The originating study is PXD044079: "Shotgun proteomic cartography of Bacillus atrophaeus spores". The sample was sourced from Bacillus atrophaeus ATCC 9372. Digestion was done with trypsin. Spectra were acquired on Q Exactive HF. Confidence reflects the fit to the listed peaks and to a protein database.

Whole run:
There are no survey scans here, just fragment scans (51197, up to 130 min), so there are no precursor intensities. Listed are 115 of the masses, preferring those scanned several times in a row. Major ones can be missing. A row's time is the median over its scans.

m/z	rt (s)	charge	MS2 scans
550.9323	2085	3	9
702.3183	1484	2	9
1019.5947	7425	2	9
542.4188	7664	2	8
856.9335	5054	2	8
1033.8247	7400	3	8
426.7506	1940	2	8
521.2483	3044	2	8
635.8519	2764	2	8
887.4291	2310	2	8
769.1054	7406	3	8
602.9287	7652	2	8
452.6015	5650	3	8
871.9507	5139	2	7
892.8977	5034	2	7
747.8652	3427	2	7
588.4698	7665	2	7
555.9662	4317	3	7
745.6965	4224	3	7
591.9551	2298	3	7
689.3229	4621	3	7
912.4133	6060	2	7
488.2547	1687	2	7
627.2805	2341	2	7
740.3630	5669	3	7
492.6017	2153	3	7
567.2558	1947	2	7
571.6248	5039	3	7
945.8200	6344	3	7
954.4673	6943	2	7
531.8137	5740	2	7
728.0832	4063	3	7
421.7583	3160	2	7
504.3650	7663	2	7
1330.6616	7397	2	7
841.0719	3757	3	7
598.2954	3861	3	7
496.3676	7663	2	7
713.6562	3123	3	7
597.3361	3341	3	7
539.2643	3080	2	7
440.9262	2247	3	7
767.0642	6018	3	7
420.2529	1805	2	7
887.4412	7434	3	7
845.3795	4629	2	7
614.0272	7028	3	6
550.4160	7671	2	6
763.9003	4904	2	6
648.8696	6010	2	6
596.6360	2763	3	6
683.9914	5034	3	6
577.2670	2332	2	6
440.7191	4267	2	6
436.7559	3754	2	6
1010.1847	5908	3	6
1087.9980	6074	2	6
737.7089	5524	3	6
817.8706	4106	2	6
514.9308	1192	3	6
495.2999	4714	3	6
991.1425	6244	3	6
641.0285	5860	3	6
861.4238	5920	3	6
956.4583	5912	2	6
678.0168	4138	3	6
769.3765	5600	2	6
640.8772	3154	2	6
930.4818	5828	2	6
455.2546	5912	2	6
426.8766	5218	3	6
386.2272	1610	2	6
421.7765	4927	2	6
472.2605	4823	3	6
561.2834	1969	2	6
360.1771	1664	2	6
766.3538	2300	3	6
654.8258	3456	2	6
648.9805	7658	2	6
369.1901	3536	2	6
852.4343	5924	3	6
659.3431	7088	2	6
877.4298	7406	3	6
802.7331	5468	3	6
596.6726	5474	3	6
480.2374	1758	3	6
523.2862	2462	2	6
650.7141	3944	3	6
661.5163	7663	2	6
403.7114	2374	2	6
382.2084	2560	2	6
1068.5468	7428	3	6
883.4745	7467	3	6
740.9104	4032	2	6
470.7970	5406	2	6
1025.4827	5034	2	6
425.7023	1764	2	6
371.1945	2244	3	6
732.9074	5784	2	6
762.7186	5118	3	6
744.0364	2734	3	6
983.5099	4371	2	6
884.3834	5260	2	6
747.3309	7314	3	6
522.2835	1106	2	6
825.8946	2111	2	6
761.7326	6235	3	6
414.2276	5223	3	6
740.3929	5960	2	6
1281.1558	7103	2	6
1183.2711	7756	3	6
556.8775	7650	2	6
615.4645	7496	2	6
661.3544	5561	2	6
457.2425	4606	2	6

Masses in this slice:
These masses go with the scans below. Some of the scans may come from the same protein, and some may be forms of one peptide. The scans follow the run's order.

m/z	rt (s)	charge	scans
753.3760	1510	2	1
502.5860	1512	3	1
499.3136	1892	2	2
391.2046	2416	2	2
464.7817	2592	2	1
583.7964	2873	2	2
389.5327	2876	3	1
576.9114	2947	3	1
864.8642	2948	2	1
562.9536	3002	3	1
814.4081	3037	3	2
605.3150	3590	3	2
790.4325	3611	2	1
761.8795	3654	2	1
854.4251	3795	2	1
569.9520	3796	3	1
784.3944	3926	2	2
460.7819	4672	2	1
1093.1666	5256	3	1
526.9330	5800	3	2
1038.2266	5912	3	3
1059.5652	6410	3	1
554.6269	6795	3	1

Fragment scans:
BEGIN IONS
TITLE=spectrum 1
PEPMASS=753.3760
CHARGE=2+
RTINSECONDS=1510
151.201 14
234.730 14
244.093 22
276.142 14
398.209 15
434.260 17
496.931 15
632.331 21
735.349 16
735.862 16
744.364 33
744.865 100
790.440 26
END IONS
Peak identities: 434.260 (y4), 790.440 (y7 +EQV), 244.093 (b2 +QD), 744.364 (precursor-H2O²⁺), 744.865 (precursor-NH3²⁺)
Assignment: QDNETKEQVSSLK
Probability: 90%

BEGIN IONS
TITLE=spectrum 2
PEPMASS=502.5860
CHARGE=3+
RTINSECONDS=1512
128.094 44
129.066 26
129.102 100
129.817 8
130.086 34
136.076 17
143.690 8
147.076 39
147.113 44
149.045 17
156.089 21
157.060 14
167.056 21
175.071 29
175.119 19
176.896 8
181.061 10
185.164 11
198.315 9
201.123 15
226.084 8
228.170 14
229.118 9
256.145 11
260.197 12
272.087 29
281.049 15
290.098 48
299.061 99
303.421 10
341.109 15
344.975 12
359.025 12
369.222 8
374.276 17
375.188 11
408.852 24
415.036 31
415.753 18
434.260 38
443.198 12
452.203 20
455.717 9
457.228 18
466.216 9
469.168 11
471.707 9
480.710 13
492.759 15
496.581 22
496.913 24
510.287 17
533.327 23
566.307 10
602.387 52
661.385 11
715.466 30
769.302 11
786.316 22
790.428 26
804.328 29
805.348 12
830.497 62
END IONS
Peak identities: 147.113 (y1 +K), 260.197 (y2 +L), 434.260 (y4 +SS), 533.327 (y5 +V), 661.385 (y6 +Q), 790.428 (y7 +E), 510.287 (y9²⁺ +TK), 129.102 (y1-H2O), 130.086 (y1-NH3), 226.084 (b2-H2O), 341.109 (b3-NH3), 469.168 (b4-H2O), 496.581 (precursor-H2O³⁺), 496.913 (precursor-NH3³⁺)
Assignment: QDNETKEQVSSLK
Probability: 99%
Apparently also in the isolation window: SSDLVEVKK, 2+, precursor 502.78. Ions: 175.071 (b2), 290.098 (b3), 374.276 (y3), 602.387 (y5), 715.466 (y6), 830.497 (y7)

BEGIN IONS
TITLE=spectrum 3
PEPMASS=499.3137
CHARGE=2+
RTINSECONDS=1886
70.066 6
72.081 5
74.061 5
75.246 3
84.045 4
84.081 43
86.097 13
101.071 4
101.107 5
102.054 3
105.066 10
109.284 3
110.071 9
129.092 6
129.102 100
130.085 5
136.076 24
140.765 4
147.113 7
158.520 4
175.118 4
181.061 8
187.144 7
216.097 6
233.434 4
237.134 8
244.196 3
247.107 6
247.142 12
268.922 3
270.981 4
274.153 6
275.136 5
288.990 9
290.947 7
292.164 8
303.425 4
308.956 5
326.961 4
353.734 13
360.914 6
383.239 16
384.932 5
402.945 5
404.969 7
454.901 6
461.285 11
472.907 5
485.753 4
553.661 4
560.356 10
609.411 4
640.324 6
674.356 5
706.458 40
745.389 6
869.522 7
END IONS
Peak identities: 147.113 (y1 +K), 383.239 (y3 +HV), 609.411 (y5 +LI), 706.458 (y6 +P), 353.734 (y6²⁺), 869.522 (y7 +Y), 292.164 (b2 +KY), 129.102 (y1-H2O), 130.085 (y1-NH3), 274.153 (b2-H2O), 275.136 (b2-NH3), 101.107 (a1), 461.285 (PLIH internal), 560.356 (PLIHV internal), 70.066 (imm. P), 72.081 (imm. V), 84.081 (imm. K-NH3), 86.097 (imm. L/I), 110.071 (imm. H), 136.076 (imm. Y)
Assignment: KYPLIHVK
Probability: 99%

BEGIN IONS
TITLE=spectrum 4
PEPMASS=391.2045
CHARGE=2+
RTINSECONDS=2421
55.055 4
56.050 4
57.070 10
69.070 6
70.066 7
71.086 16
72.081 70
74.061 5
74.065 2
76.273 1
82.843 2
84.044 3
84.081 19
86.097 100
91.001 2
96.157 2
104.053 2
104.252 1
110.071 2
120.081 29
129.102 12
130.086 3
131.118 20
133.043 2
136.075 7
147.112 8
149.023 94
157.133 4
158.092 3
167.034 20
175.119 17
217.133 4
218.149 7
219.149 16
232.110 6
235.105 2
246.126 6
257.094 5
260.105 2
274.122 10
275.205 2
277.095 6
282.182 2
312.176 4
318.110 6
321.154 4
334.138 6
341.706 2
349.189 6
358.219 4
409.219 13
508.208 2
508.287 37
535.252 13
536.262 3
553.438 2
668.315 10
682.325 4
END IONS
Peak identities: none
Assignment: not identified

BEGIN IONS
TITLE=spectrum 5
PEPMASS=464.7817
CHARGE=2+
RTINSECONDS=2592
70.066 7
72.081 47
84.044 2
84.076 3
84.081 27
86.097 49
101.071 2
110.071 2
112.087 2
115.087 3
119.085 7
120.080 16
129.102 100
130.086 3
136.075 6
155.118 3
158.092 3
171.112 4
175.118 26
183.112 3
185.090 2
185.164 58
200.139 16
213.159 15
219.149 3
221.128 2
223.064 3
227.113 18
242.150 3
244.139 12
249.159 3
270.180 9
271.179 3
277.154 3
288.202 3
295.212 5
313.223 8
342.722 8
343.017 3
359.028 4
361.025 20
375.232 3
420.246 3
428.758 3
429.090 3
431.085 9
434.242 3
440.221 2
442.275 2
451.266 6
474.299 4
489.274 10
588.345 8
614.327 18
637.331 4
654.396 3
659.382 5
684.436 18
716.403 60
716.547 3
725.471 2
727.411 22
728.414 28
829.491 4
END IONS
Peak identities: 175.118 (y1 +R), 375.232 (y3 +TV), 489.274 (y4 +N), 588.345 (y5 +V), 659.382 (y6 +A), 716.403 (y7 +G), 829.491 (y8 +L), 213.159 (b2 +VL), 270.180 (b3 +G), 158.092 (y1-NH3), 185.164 (a2), 242.150 (LGA internal), 72.081 (imm. V), 86.097 (imm. L/I), 112.087 (imm. R-NH3)
Assignment: VLGAVNTVR
Probability: 99%
Apparently also in the isolation window: AKLYYLR, 2+, precursor 463.78. Ions: 200.139 (b2), 288.202 (y2), 313.223 (b3), 451.266 (y3), 614.327 (y4), 727.411 (y5)

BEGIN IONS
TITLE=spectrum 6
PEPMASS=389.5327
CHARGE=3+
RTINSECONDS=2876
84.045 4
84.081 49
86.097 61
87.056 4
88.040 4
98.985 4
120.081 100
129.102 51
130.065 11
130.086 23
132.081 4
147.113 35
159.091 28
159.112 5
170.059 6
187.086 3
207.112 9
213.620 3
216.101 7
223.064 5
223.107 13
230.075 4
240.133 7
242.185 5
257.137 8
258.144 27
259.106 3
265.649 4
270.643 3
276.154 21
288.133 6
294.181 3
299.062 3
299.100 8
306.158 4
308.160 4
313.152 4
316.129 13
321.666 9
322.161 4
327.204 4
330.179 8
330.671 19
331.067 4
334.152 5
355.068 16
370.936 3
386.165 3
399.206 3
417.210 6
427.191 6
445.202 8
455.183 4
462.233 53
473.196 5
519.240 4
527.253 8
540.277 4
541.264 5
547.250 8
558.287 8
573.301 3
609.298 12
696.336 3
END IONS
Peak identities: 147.113 (y1 +K), 276.154 (y2 +E), 462.233 (y3 +W), 609.298 (y4 +F), 696.336 (y5 +S), 527.253 (y8²⁺ +KDN), 242.185 (b2 +LK), 558.287 (b5 +DNS), 129.102 (y1-H2O), 130.086 (y1-NH3), 258.144 (y2-H2O), 445.202 (y3-NH3), 223.107 (y3-NH3²⁺), 540.277 (b5-H2O), 541.264 (b5-NH3), 270.643 (b5-H2O²⁺), 230.075 (DN internal), 288.133 (WE-CO internal), 306.158 (FW-CO internal), 316.129 (WE internal), 334.152 (FW internal), 84.045 (imm. E-H2O), 84.081 (imm. K-NH3), 86.097 (imm. L/I), 87.056 (imm. N), 88.040 (imm. D), 120.081 (imm. F), 159.091 (imm. W)
Assignment: LKDNSFWEK
Probability: 99%

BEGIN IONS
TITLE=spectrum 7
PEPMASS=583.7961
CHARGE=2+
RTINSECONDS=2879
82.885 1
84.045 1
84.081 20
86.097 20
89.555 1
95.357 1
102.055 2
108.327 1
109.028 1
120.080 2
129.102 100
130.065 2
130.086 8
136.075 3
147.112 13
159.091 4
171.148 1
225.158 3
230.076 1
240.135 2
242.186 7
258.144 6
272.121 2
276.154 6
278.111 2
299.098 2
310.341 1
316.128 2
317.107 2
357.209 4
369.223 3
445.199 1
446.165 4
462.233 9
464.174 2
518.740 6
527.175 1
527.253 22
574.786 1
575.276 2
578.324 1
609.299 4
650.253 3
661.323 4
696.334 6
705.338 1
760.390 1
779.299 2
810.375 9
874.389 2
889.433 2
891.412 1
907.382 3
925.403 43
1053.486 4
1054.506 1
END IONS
Same neutral mass as scan 6, at another charge and at about the same time. Recurring here: that scan's b2, y1, y2, y3, y4, y5 and y8²⁺.
Peak identities: 147.112 (y1 +K), 276.154 (y2 +E), 462.233 (y3 +W), 609.299 (y4 +F), 696.334 (y5 +S), 810.375 (y6 +N), 925.403 (y7 +D), 1053.486 (y8 +K), 527.253 (y8²⁺), 242.186 (b2 +LK), 357.209 (b3 +D), 129.102 (y1-H2O), 130.086 (y1-NH3), 258.144 (y2-H2O), 907.382 (y7-H2O), 518.740 (y8-NH3²⁺), 225.158 (b2-NH3), 574.786 (precursor-H2O²⁺), 575.276 (precursor-NH3²⁺), 230.076 (DN internal), 299.098 (DNS-H2O internal), 316.128 (WE internal), 317.107 (DNS internal), 445.199 (KDNS internal), 464.174 (DNSF internal), 84.045 (imm. E-H2O), 84.081 (imm. K-NH3), 86.097 (imm. L/I), 102.055 (imm. E), 120.080 (imm. F), 159.091 (imm. W)
Assignment: LKDNSFWEK
Probability: 99%

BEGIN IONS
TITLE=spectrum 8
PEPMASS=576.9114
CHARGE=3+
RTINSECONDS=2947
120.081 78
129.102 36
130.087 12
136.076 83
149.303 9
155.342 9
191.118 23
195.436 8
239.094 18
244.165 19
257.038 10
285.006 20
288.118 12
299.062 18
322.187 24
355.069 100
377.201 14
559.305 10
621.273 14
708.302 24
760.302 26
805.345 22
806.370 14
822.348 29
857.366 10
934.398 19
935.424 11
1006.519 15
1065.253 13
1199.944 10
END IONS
Peak identities: 377.201 (y3 +TEK), 621.273 (y5 +DE), 708.302 (y6 +S), 822.348 (y7 +N), 322.187 (b3 +AHL), 760.302 (b6 +YC[Carbamidomethyl]D), 129.102 (y1-H2O), 130.087 (y1-NH3), 120.081 (imm. F), 136.076 (imm. Y)
Assignment: AHLYC[Carbamidomethyl]DFNSDETEK
Probability: 90%

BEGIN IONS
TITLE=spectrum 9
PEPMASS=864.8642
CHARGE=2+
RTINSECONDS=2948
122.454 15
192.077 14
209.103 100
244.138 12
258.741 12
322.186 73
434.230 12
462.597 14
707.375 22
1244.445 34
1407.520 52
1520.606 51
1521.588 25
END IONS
Peak identities: 1407.520 (y11), 1520.606 (y12 +L), 209.103 (b2 +AH), 322.186 (b3 +L)
Assignment: AHLYC[Carbamidomethyl]DFNSDETEK
Probability: 60%

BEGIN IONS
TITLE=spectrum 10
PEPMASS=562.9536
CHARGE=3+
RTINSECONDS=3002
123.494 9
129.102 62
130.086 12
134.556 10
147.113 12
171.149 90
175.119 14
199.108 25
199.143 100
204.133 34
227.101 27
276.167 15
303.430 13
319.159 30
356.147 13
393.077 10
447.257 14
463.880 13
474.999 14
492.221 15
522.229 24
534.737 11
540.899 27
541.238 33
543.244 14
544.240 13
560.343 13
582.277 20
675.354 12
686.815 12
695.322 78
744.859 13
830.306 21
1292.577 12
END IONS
Peak identities: 147.113 (y1 +K), 204.133 (y2 +G), 319.159 (y3 +N[Deamidated]), 447.257 (y4 +K), 560.343 (y5 +I), 675.354 (y6 +D), 582.277 (y10²⁺), 1292.577 (y11 +E), 695.322 (y12²⁺ +P), 463.880 (y12³⁺), 744.859 (y13²⁺ +V), 199.143 (b2 +VV), 129.102 (y1-H2O), 130.086 (y1-NH3), 686.815 (y12-NH3²⁺), 171.149 (a2), 199.108 (PE-CO internal), 227.101 (PE internal), 356.147 (PEE internal)
Assignment: VVVPEEEETDIKN[Deamidated]GK
Probability: 99%

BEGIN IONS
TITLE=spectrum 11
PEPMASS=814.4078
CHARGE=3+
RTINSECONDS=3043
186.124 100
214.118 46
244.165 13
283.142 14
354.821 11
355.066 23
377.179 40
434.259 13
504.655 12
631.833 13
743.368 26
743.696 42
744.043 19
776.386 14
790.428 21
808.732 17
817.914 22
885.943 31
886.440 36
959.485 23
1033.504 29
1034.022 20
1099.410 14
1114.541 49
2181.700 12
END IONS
Peak identities: 434.259 (y4), 790.428 (y7 +EQV), 631.833 (y11²⁺), 885.943 (y15²⁺), 959.485 (y16²⁺ +F), 1114.541 (y18²⁺ +YF), 743.368 (y18³⁺), 776.386 (y19³⁺ +V), 214.118 (b2 +NV), 377.179 (b3 +Y), 186.124 (a2), 808.732 (precursor-NH3³⁺), 743.696 (y18³⁺+i), 886.440 (y15²⁺+i)
Assignment: NVYFFHKQDNETKEQVSSLK
Probability: 90%

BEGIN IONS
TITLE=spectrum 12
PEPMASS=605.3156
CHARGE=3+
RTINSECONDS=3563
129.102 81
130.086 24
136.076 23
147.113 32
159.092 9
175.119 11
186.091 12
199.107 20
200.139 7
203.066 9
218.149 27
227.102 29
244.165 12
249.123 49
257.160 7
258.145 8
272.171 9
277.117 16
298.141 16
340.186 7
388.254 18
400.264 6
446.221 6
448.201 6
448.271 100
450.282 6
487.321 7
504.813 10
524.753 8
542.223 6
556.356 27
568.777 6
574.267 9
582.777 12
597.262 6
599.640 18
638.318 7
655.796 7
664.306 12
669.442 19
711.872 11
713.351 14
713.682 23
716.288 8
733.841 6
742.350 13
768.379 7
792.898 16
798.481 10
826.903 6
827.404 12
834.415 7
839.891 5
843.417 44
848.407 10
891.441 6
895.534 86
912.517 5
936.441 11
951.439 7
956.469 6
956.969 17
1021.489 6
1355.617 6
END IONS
Peak identities: 147.113 (y1 +K), 218.149 (y2 +A), 388.254 (y4 +GI), 487.321 (y5 +V), 244.165 (y5²⁺), 792.898 (y13²⁺), 843.417 (y14²⁺ +T), 891.441 (b7), 446.221 (b7²⁺), 582.777 (b9²⁺ +C[Carbamidomethyl]L), 664.306 (b10²⁺ +Y), 742.350 (b12²⁺ +VG), 834.415 (b14²⁺ +IA), 129.102 (y1-H2O), 130.086 (y1-NH3), 200.139 (y2-H2O), 1021.489 (y9-NH3), 574.267 (b9-NH3²⁺), 655.796 (b10-NH3²⁺), 733.841 (b12-NH3²⁺), 599.640 (precursor-NH3³⁺), 136.076 (imm. Y)
Assignment: KTNFREDC[Carbamidomethyl]LYVGIAK
Probability: 99%

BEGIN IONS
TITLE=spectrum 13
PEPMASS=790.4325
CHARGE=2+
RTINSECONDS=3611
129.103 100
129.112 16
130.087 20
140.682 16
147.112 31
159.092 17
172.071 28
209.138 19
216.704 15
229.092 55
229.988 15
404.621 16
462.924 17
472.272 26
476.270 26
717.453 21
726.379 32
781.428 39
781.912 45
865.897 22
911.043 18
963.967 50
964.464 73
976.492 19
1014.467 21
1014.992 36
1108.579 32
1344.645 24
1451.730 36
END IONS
Peak identities: 147.112 (y1 +K), 476.270 (y4 +ETV), 717.453 (y6 +LK), 1108.579 (y9 +DFE), 1451.730 (y12 +TEI), 726.379 (y12²⁺), 472.272 (b4), 976.492 (b8), 129.103 (y1-H2O), 130.087 (y1-NH3), 781.428 (precursor-H2O²⁺), 781.912 (precursor-NH3²⁺)
Assignment: KTEIDFELKETVK
Probability: 99%

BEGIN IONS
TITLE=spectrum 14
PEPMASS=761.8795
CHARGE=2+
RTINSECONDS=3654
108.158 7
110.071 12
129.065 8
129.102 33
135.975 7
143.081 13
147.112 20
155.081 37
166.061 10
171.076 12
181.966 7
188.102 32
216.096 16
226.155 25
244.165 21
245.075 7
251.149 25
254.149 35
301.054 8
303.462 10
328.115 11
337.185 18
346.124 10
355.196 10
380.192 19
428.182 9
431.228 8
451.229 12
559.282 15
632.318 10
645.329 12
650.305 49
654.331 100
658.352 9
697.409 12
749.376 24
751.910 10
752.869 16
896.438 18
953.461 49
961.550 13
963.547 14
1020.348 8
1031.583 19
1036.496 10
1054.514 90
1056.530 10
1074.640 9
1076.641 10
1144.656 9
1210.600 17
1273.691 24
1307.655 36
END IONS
Peak identities: 147.112 (y1 +K), 650.305 (y8), 749.376 (y9 +V), 896.438 (y10 +F), 953.461 (y11 +G), 1054.514 (y12 +T), 1210.600 (y14 +GV), 1307.655 (y15 +P), 654.331 (y15²⁺), 216.096 (b2 +NT), 129.102 (y1-H2O), 1036.496 (y12-H2O), 645.329 (y15-H2O²⁺), 451.229 (b5-H2O), 188.102 (a2), 752.869 (precursor-H2O²⁺), 129.065 (AG internal), 155.081 (PG internal), 254.149 (PGV internal), 355.196 (TPGV internal), 559.282 (PGVTGF internal)
Assignment: NTPGVTGFVGSAGSGSK
Probability: 99%

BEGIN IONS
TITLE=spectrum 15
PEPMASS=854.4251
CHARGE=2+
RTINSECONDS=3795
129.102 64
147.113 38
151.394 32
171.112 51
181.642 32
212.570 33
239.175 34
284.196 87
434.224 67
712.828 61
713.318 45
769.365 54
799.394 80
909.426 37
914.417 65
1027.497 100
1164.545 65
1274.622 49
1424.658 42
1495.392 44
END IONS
Peak identities: 147.113 (y1 +K), 434.224 (y4 +ESA), 799.394 (y7 +HID), 914.417 (y8 +D), 1027.497 (y9 +L), 1164.545 (y10 +H), 1424.658 (y12 +ME), 712.828 (y12²⁺), 769.365 (y13²⁺ +I), 171.112 (b2 +VA), 284.196 (b3 +I), 1274.622 (b11), 129.102 (y1-H2O)
Assignment: VAIMEHLDHIDESAK
Probability: 99%

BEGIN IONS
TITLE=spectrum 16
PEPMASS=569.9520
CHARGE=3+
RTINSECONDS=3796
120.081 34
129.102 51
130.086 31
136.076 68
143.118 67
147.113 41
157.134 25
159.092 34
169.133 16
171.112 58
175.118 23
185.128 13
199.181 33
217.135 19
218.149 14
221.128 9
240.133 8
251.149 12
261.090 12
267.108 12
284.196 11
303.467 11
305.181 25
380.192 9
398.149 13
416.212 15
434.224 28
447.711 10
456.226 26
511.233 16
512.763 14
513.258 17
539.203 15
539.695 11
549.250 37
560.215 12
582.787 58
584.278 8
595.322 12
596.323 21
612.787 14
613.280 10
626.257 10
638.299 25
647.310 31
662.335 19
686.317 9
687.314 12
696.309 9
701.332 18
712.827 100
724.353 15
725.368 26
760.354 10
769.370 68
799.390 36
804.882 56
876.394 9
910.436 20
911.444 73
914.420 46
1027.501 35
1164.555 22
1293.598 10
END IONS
The same neutral mass as scan 15, at another charge and at about the same time. The peaks in common include that scan's y1, y4, y7, y8, y9, y10, y12²⁺ and y13²⁺.
Peak identities: 147.113 (y1 +K), 218.149 (y2 +A), 305.181 (y3 +S), 434.224 (y4 +E), 549.250 (y5 +D), 662.335 (y6 +I), 799.390 (y7 +H), 914.420 (y8 +D), 1027.501 (y9 +L), 1164.555 (y10 +H), 582.787 (y10²⁺), 1293.598 (y11 +E), 647.310 (y11²⁺), 712.827 (y12²⁺ +M), 769.370 (y13²⁺ +I), 804.882 (y14²⁺ +A), 171.112 (b2 +VA), 284.196 (b3 +I), 129.102 (y1-H2O), 130.086 (y1-NH3), 416.212 (y4-H2O), 638.299 (y11-H2O²⁺), 760.354 (y13-H2O²⁺), 143.118 (a2), 157.134 (AI-CO internal), 185.128 (AI internal), 251.149 (HL internal), 261.090 (ME internal), 267.108 (EH internal), 380.192 (EHL internal), 398.149 (MEH internal), 511.233 (IMEH internal)
Assignment: VAIMEHLDHIDESAK
Probability: 99%

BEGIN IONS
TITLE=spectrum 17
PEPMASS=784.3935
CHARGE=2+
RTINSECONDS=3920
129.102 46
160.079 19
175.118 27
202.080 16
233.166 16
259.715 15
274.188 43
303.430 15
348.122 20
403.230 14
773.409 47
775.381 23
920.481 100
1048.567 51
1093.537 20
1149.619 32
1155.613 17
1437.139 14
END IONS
Peak identities: 175.118 (y1 +R), 274.188 (y2 +V), 403.230 (y3 +E), 773.409 (y6 +EQI), 920.481 (y7 +F), 1048.567 (y8 +K), 1149.619 (y9 +T), 348.122 (b3 +MTD), 775.381 (precursor-H2O²⁺)
Assignment: MTDATKFEQIEVR
Probability: 99%

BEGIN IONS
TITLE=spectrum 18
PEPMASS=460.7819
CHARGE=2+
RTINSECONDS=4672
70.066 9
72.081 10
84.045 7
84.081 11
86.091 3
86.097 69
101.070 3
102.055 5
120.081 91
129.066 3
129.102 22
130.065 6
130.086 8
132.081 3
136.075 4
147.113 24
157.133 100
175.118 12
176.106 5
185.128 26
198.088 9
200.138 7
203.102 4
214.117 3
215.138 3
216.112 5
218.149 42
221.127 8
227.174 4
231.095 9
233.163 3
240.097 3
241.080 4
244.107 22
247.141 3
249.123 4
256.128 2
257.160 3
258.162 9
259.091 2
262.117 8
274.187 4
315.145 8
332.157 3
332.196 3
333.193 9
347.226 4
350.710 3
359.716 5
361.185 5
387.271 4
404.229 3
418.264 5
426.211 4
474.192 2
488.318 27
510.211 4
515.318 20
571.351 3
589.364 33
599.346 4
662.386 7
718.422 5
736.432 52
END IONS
Peak identities: 175.118 (y1 +R), 274.187 (y2 +V), 387.271 (y3 +I), 488.318 (y4 +T), 589.364 (y5 +T), 736.432 (y6 +F), 185.128 (b2 +AI), 332.196 (b3 +F), 257.160 (y2-NH3), 571.351 (y5-H2O), 718.422 (y6-H2O), 359.716 (y6-H2O²⁺), 157.133 (a2), 203.102 (TT internal), 215.138 (TI internal), 221.127 (FT-CO internal), 249.123 (FT internal), 72.081 (imm. V), 86.097 (imm. L/I), 120.081 (imm. F)
Assignment: AIFTTIVR
Probability: 99%

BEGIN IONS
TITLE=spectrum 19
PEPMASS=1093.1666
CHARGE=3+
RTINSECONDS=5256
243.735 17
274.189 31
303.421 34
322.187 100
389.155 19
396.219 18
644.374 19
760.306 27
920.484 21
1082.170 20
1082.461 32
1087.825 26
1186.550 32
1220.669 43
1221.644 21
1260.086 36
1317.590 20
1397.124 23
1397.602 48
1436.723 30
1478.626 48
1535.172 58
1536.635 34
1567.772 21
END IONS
Peak identities: 274.189 (y2 +VR), 644.374 (y5 +QIE), 920.484 (y7 +FE), 1220.669 (y10 +ATK), 1436.723 (y12 +TD), 1567.772 (y13 +M), 1397.124 (y23²⁺), 1478.626 (y24²⁺ +Y), 1535.172 (y25²⁺ +L), 322.187 (b3 +AHL), 760.306 (b6 +YC[Carbamidomethyl]D)
Assignment: AHLYC[Carbamidomethyl]DFNSDETEKMTDATKFEQIEVR
Probability: 90%

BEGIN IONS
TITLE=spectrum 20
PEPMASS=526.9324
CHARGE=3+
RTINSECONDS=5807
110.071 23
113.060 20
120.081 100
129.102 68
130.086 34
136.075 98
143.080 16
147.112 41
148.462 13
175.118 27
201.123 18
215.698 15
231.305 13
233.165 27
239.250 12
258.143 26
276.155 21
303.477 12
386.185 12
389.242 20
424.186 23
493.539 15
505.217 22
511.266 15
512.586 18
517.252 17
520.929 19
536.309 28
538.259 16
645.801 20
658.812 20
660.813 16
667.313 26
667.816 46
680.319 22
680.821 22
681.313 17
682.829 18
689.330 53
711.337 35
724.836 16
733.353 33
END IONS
Peak identities: none
Assignment: unassigned

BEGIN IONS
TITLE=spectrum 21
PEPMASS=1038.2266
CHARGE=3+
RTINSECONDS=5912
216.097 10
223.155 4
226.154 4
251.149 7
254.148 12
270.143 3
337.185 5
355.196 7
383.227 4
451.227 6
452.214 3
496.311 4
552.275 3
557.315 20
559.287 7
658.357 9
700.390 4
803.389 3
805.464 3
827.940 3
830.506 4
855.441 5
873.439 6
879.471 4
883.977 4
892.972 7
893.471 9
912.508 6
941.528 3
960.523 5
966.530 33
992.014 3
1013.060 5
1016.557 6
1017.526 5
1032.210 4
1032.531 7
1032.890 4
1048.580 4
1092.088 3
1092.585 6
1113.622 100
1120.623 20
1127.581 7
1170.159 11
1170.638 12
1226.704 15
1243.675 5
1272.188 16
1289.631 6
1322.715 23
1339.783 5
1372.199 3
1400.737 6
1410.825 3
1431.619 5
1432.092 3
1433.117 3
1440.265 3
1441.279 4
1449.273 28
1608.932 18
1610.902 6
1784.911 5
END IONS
Peak identities: 830.506 (y7), 1016.557 (y9 +GE), 1113.622 (y10 +P), 557.315 (y10²⁺), 1226.704 (y11 +L), 1339.783 (y12 +L), 1410.825 (y13 +A), 1608.932 (y15 +PT), 1013.060 (y20²⁺), 1048.580 (y21²⁺ +A), 1092.088 (y22²⁺ +S), 1120.623 (y23²⁺ +G), 1170.159 (y24²⁺ +V), 1243.675 (y25²⁺ +F), 1272.188 (y26²⁺ +G), 1322.715 (y27²⁺ +T), 1400.737 (y29²⁺ +GV), 1449.273 (y30²⁺ +P), 966.530 (y30³⁺), 216.097 (b2 +NT), 873.439 (b9), 1289.631 (b15), 941.528 (y8-H2O), 1440.265 (y30-H2O²⁺), 451.227 (b5-H2O), 452.214 (b5-NH3), 552.275 (b6-H2O), 855.441 (b9-H2O), 992.014 (b22-NH3²⁺), 1032.210 (precursor-H2O³⁺), 1032.531 (precursor-NH3³⁺), 226.154 (KP internal), 254.148 (PGV internal), 270.143 (PTA internal), 355.196 (TPGV internal), 383.227 (PTAL internal), 496.311 (PTALL internal), 559.287 (PGVTGF internal), 1092.585 (y22²⁺+i)
Assignment: NTPGVTGFVGSAGSGSKPTALLPGEAETILKR
Probability: 99%

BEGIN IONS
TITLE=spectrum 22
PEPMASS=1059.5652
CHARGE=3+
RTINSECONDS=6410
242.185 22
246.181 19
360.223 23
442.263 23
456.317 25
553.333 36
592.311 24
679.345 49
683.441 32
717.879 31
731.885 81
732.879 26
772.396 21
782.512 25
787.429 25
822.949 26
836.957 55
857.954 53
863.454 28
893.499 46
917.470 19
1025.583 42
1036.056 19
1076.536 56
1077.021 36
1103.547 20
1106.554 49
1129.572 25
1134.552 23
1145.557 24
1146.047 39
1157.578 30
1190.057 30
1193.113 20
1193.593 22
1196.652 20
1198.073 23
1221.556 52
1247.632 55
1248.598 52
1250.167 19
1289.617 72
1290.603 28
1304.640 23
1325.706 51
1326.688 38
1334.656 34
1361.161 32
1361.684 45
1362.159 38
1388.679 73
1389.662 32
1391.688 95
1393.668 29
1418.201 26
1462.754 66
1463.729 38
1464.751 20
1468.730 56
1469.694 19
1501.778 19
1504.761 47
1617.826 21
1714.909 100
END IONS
Peak identities: 246.181 (y2 +VK), 360.223 (y3 +N), 592.311 (y5 +TM), 679.345 (y6 +S), 863.454 (y8 +AL), 1106.554 (y10 +NE), 1221.556 (y11 +D), 1334.656 (y12 +L), 1391.688 (y13 +G), 1504.761 (y14 +I), 1617.826 (y15 +I), 1714.909 (y16 +P), 857.954 (y16²⁺), 1076.536 (y20²⁺), 1198.073 (y22²⁺ +QD), 1247.632 (y23²⁺ +V), 1361.161 (y25²⁺ +NI), 242.185 (b2 +KL), 456.317 (b4 +TL), 683.441 (b6 +NI), 782.512 (b7 +V), 1025.583 (b9 +QD), 1196.652 (b11 +GN), 1325.706 (b12 +E), 1462.754 (b13 +H), 731.885 (b13²⁺), 836.957 (b15²⁺ +PI), 893.499 (b16²⁺ +I), 1036.056 (b19²⁺ +GLD), 1193.113 (b22²⁺ +NEA), 917.470 (y17-H2O²⁺), 553.333 (b5-NH3), 442.263 (LTLN internal)
Assignment: KLTLNIVQDGNEHPIIGLDNEALSTMNVK
Probability: 90%

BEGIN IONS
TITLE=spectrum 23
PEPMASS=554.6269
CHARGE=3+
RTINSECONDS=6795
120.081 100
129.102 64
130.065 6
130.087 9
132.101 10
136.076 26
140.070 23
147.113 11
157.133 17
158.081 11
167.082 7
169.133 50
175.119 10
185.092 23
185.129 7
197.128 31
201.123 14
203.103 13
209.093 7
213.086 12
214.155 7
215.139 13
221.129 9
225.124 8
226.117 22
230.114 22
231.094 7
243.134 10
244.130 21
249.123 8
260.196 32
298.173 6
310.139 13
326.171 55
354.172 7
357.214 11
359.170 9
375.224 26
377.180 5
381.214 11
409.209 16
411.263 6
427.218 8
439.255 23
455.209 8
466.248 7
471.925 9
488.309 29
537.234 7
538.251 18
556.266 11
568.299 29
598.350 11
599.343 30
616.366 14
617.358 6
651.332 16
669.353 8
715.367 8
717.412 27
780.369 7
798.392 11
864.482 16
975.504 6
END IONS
Peak identities: 132.101 (y1 +L), 260.196 (y2 +K), 375.224 (y3 +D), 488.309 (y4 +I), 616.366 (y5 +Q), 717.412 (y6 +T), 864.482 (y7 +F), 231.094 (b2 +ET), 427.218 (b4 +PV), 556.266 (b5 +E), 669.353 (b6 +L), 798.392 (b7 +E), 357.214 (y3-H2O), 598.350 (y5-H2O), 599.343 (y5-NH3), 975.504 (y8-H2O), 213.086 (b2-H2O), 310.139 (b3-H2O), 409.209 (b4-H2O), 538.251 (b5-H2O), 651.332 (b6-H2O), 780.369 (b7-H2O), 203.103 (a2), 169.133 (PV-CO internal), 197.128 (PV internal), 215.139 (EL-CO internal), 221.129 (FT-CO internal), 225.124 (EL-H2O internal), 230.114 (TQ internal), 243.134 (EL internal), 244.130 (DK internal), 249.123 (FT internal), 326.171 (PVE internal), 359.170 (FTQ-H2O internal), 377.180 (FTQ internal), 439.255 (PVEL internal), 568.299 (PVELE internal), 715.367 (PVELEF internal), 120.081 (imm. F)
Assignment: ETPVELEFTQIDKL
Probability: 99%

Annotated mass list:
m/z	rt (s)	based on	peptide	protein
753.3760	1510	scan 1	QDNETKEQVSSLK	ppnK
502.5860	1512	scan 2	QDNETKEQVSSLK	ppnK
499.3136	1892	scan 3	KYPLIHVK	ppnK
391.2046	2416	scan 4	unknown	-
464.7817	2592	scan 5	VLGAVNTVR	aroE
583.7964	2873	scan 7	LKDNSFWEK	ppnK
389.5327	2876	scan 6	LKDNSFWEK	ppnK
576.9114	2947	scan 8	AHLYC[Carbamidomethyl]DFNSDETEK	ppnK
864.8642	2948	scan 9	AHLYC[Carbamidomethyl]DFNSDETEK (uncertain)	ppnK, if the peptide is right
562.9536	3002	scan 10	VVVPEEEETDIKN[Deamidated]GK	nusG
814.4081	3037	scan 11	NVYFFHKQDNETKEQVSSLK	ppnK
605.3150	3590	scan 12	KTNFREDC[Carbamidomethyl]LYVGIAK	ppnK
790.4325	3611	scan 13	KTEIDFELKETVK	nusG
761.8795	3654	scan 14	NTPGVTGFVGSAGSGSK	nusG
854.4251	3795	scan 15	VAIMEHLDHIDESAK	aroE
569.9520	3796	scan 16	VAIMEHLDHIDESAK	aroE
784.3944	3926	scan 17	MTDATKFEQIEVR	ppnK
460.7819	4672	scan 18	AIFTTIVR	aroE
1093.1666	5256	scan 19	AHLYC[Carbamidomethyl]DFNSDETEKMTDATKFEQIEVR	ppnK
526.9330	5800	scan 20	unknown	-
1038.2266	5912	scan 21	NTPGVTGFVGSAGSGSKPTALLPGEAETILKR	nusG
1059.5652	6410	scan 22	KLTLNIVQDGNEHPIIGLDNEALSTMNVK	ppnK
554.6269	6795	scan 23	ETPVELEFTQIDKL	nusG

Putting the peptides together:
- Scans 1, 2, 3, 6, 7, 8, 11, 12, 17, 19 and 22: 9 peptides of NAD kinase (ppnK, A0ABM5M019). These scans cover residues 7-26, 61-75, 79-113, 209-237 and 253-261 of its 267 residues. Scan 9 may belong here too.
- Scans 5, 15, 16 and 18: 3 peptides of Shikimate dehydrogenase (NADP(+)) (aroE, A0ABM5LZ85). These scans cover residues 67-90 and 134-141 of its 280 residues.
- Scans 10, 13, 14, 21 and 23: 5 peptides of Transcription termination/antitermination protein NusG (nusG, A0ABM5M3M5). These scans cover residues 38-52, 81-112, 119-131 and 164-177 of its 177 residues.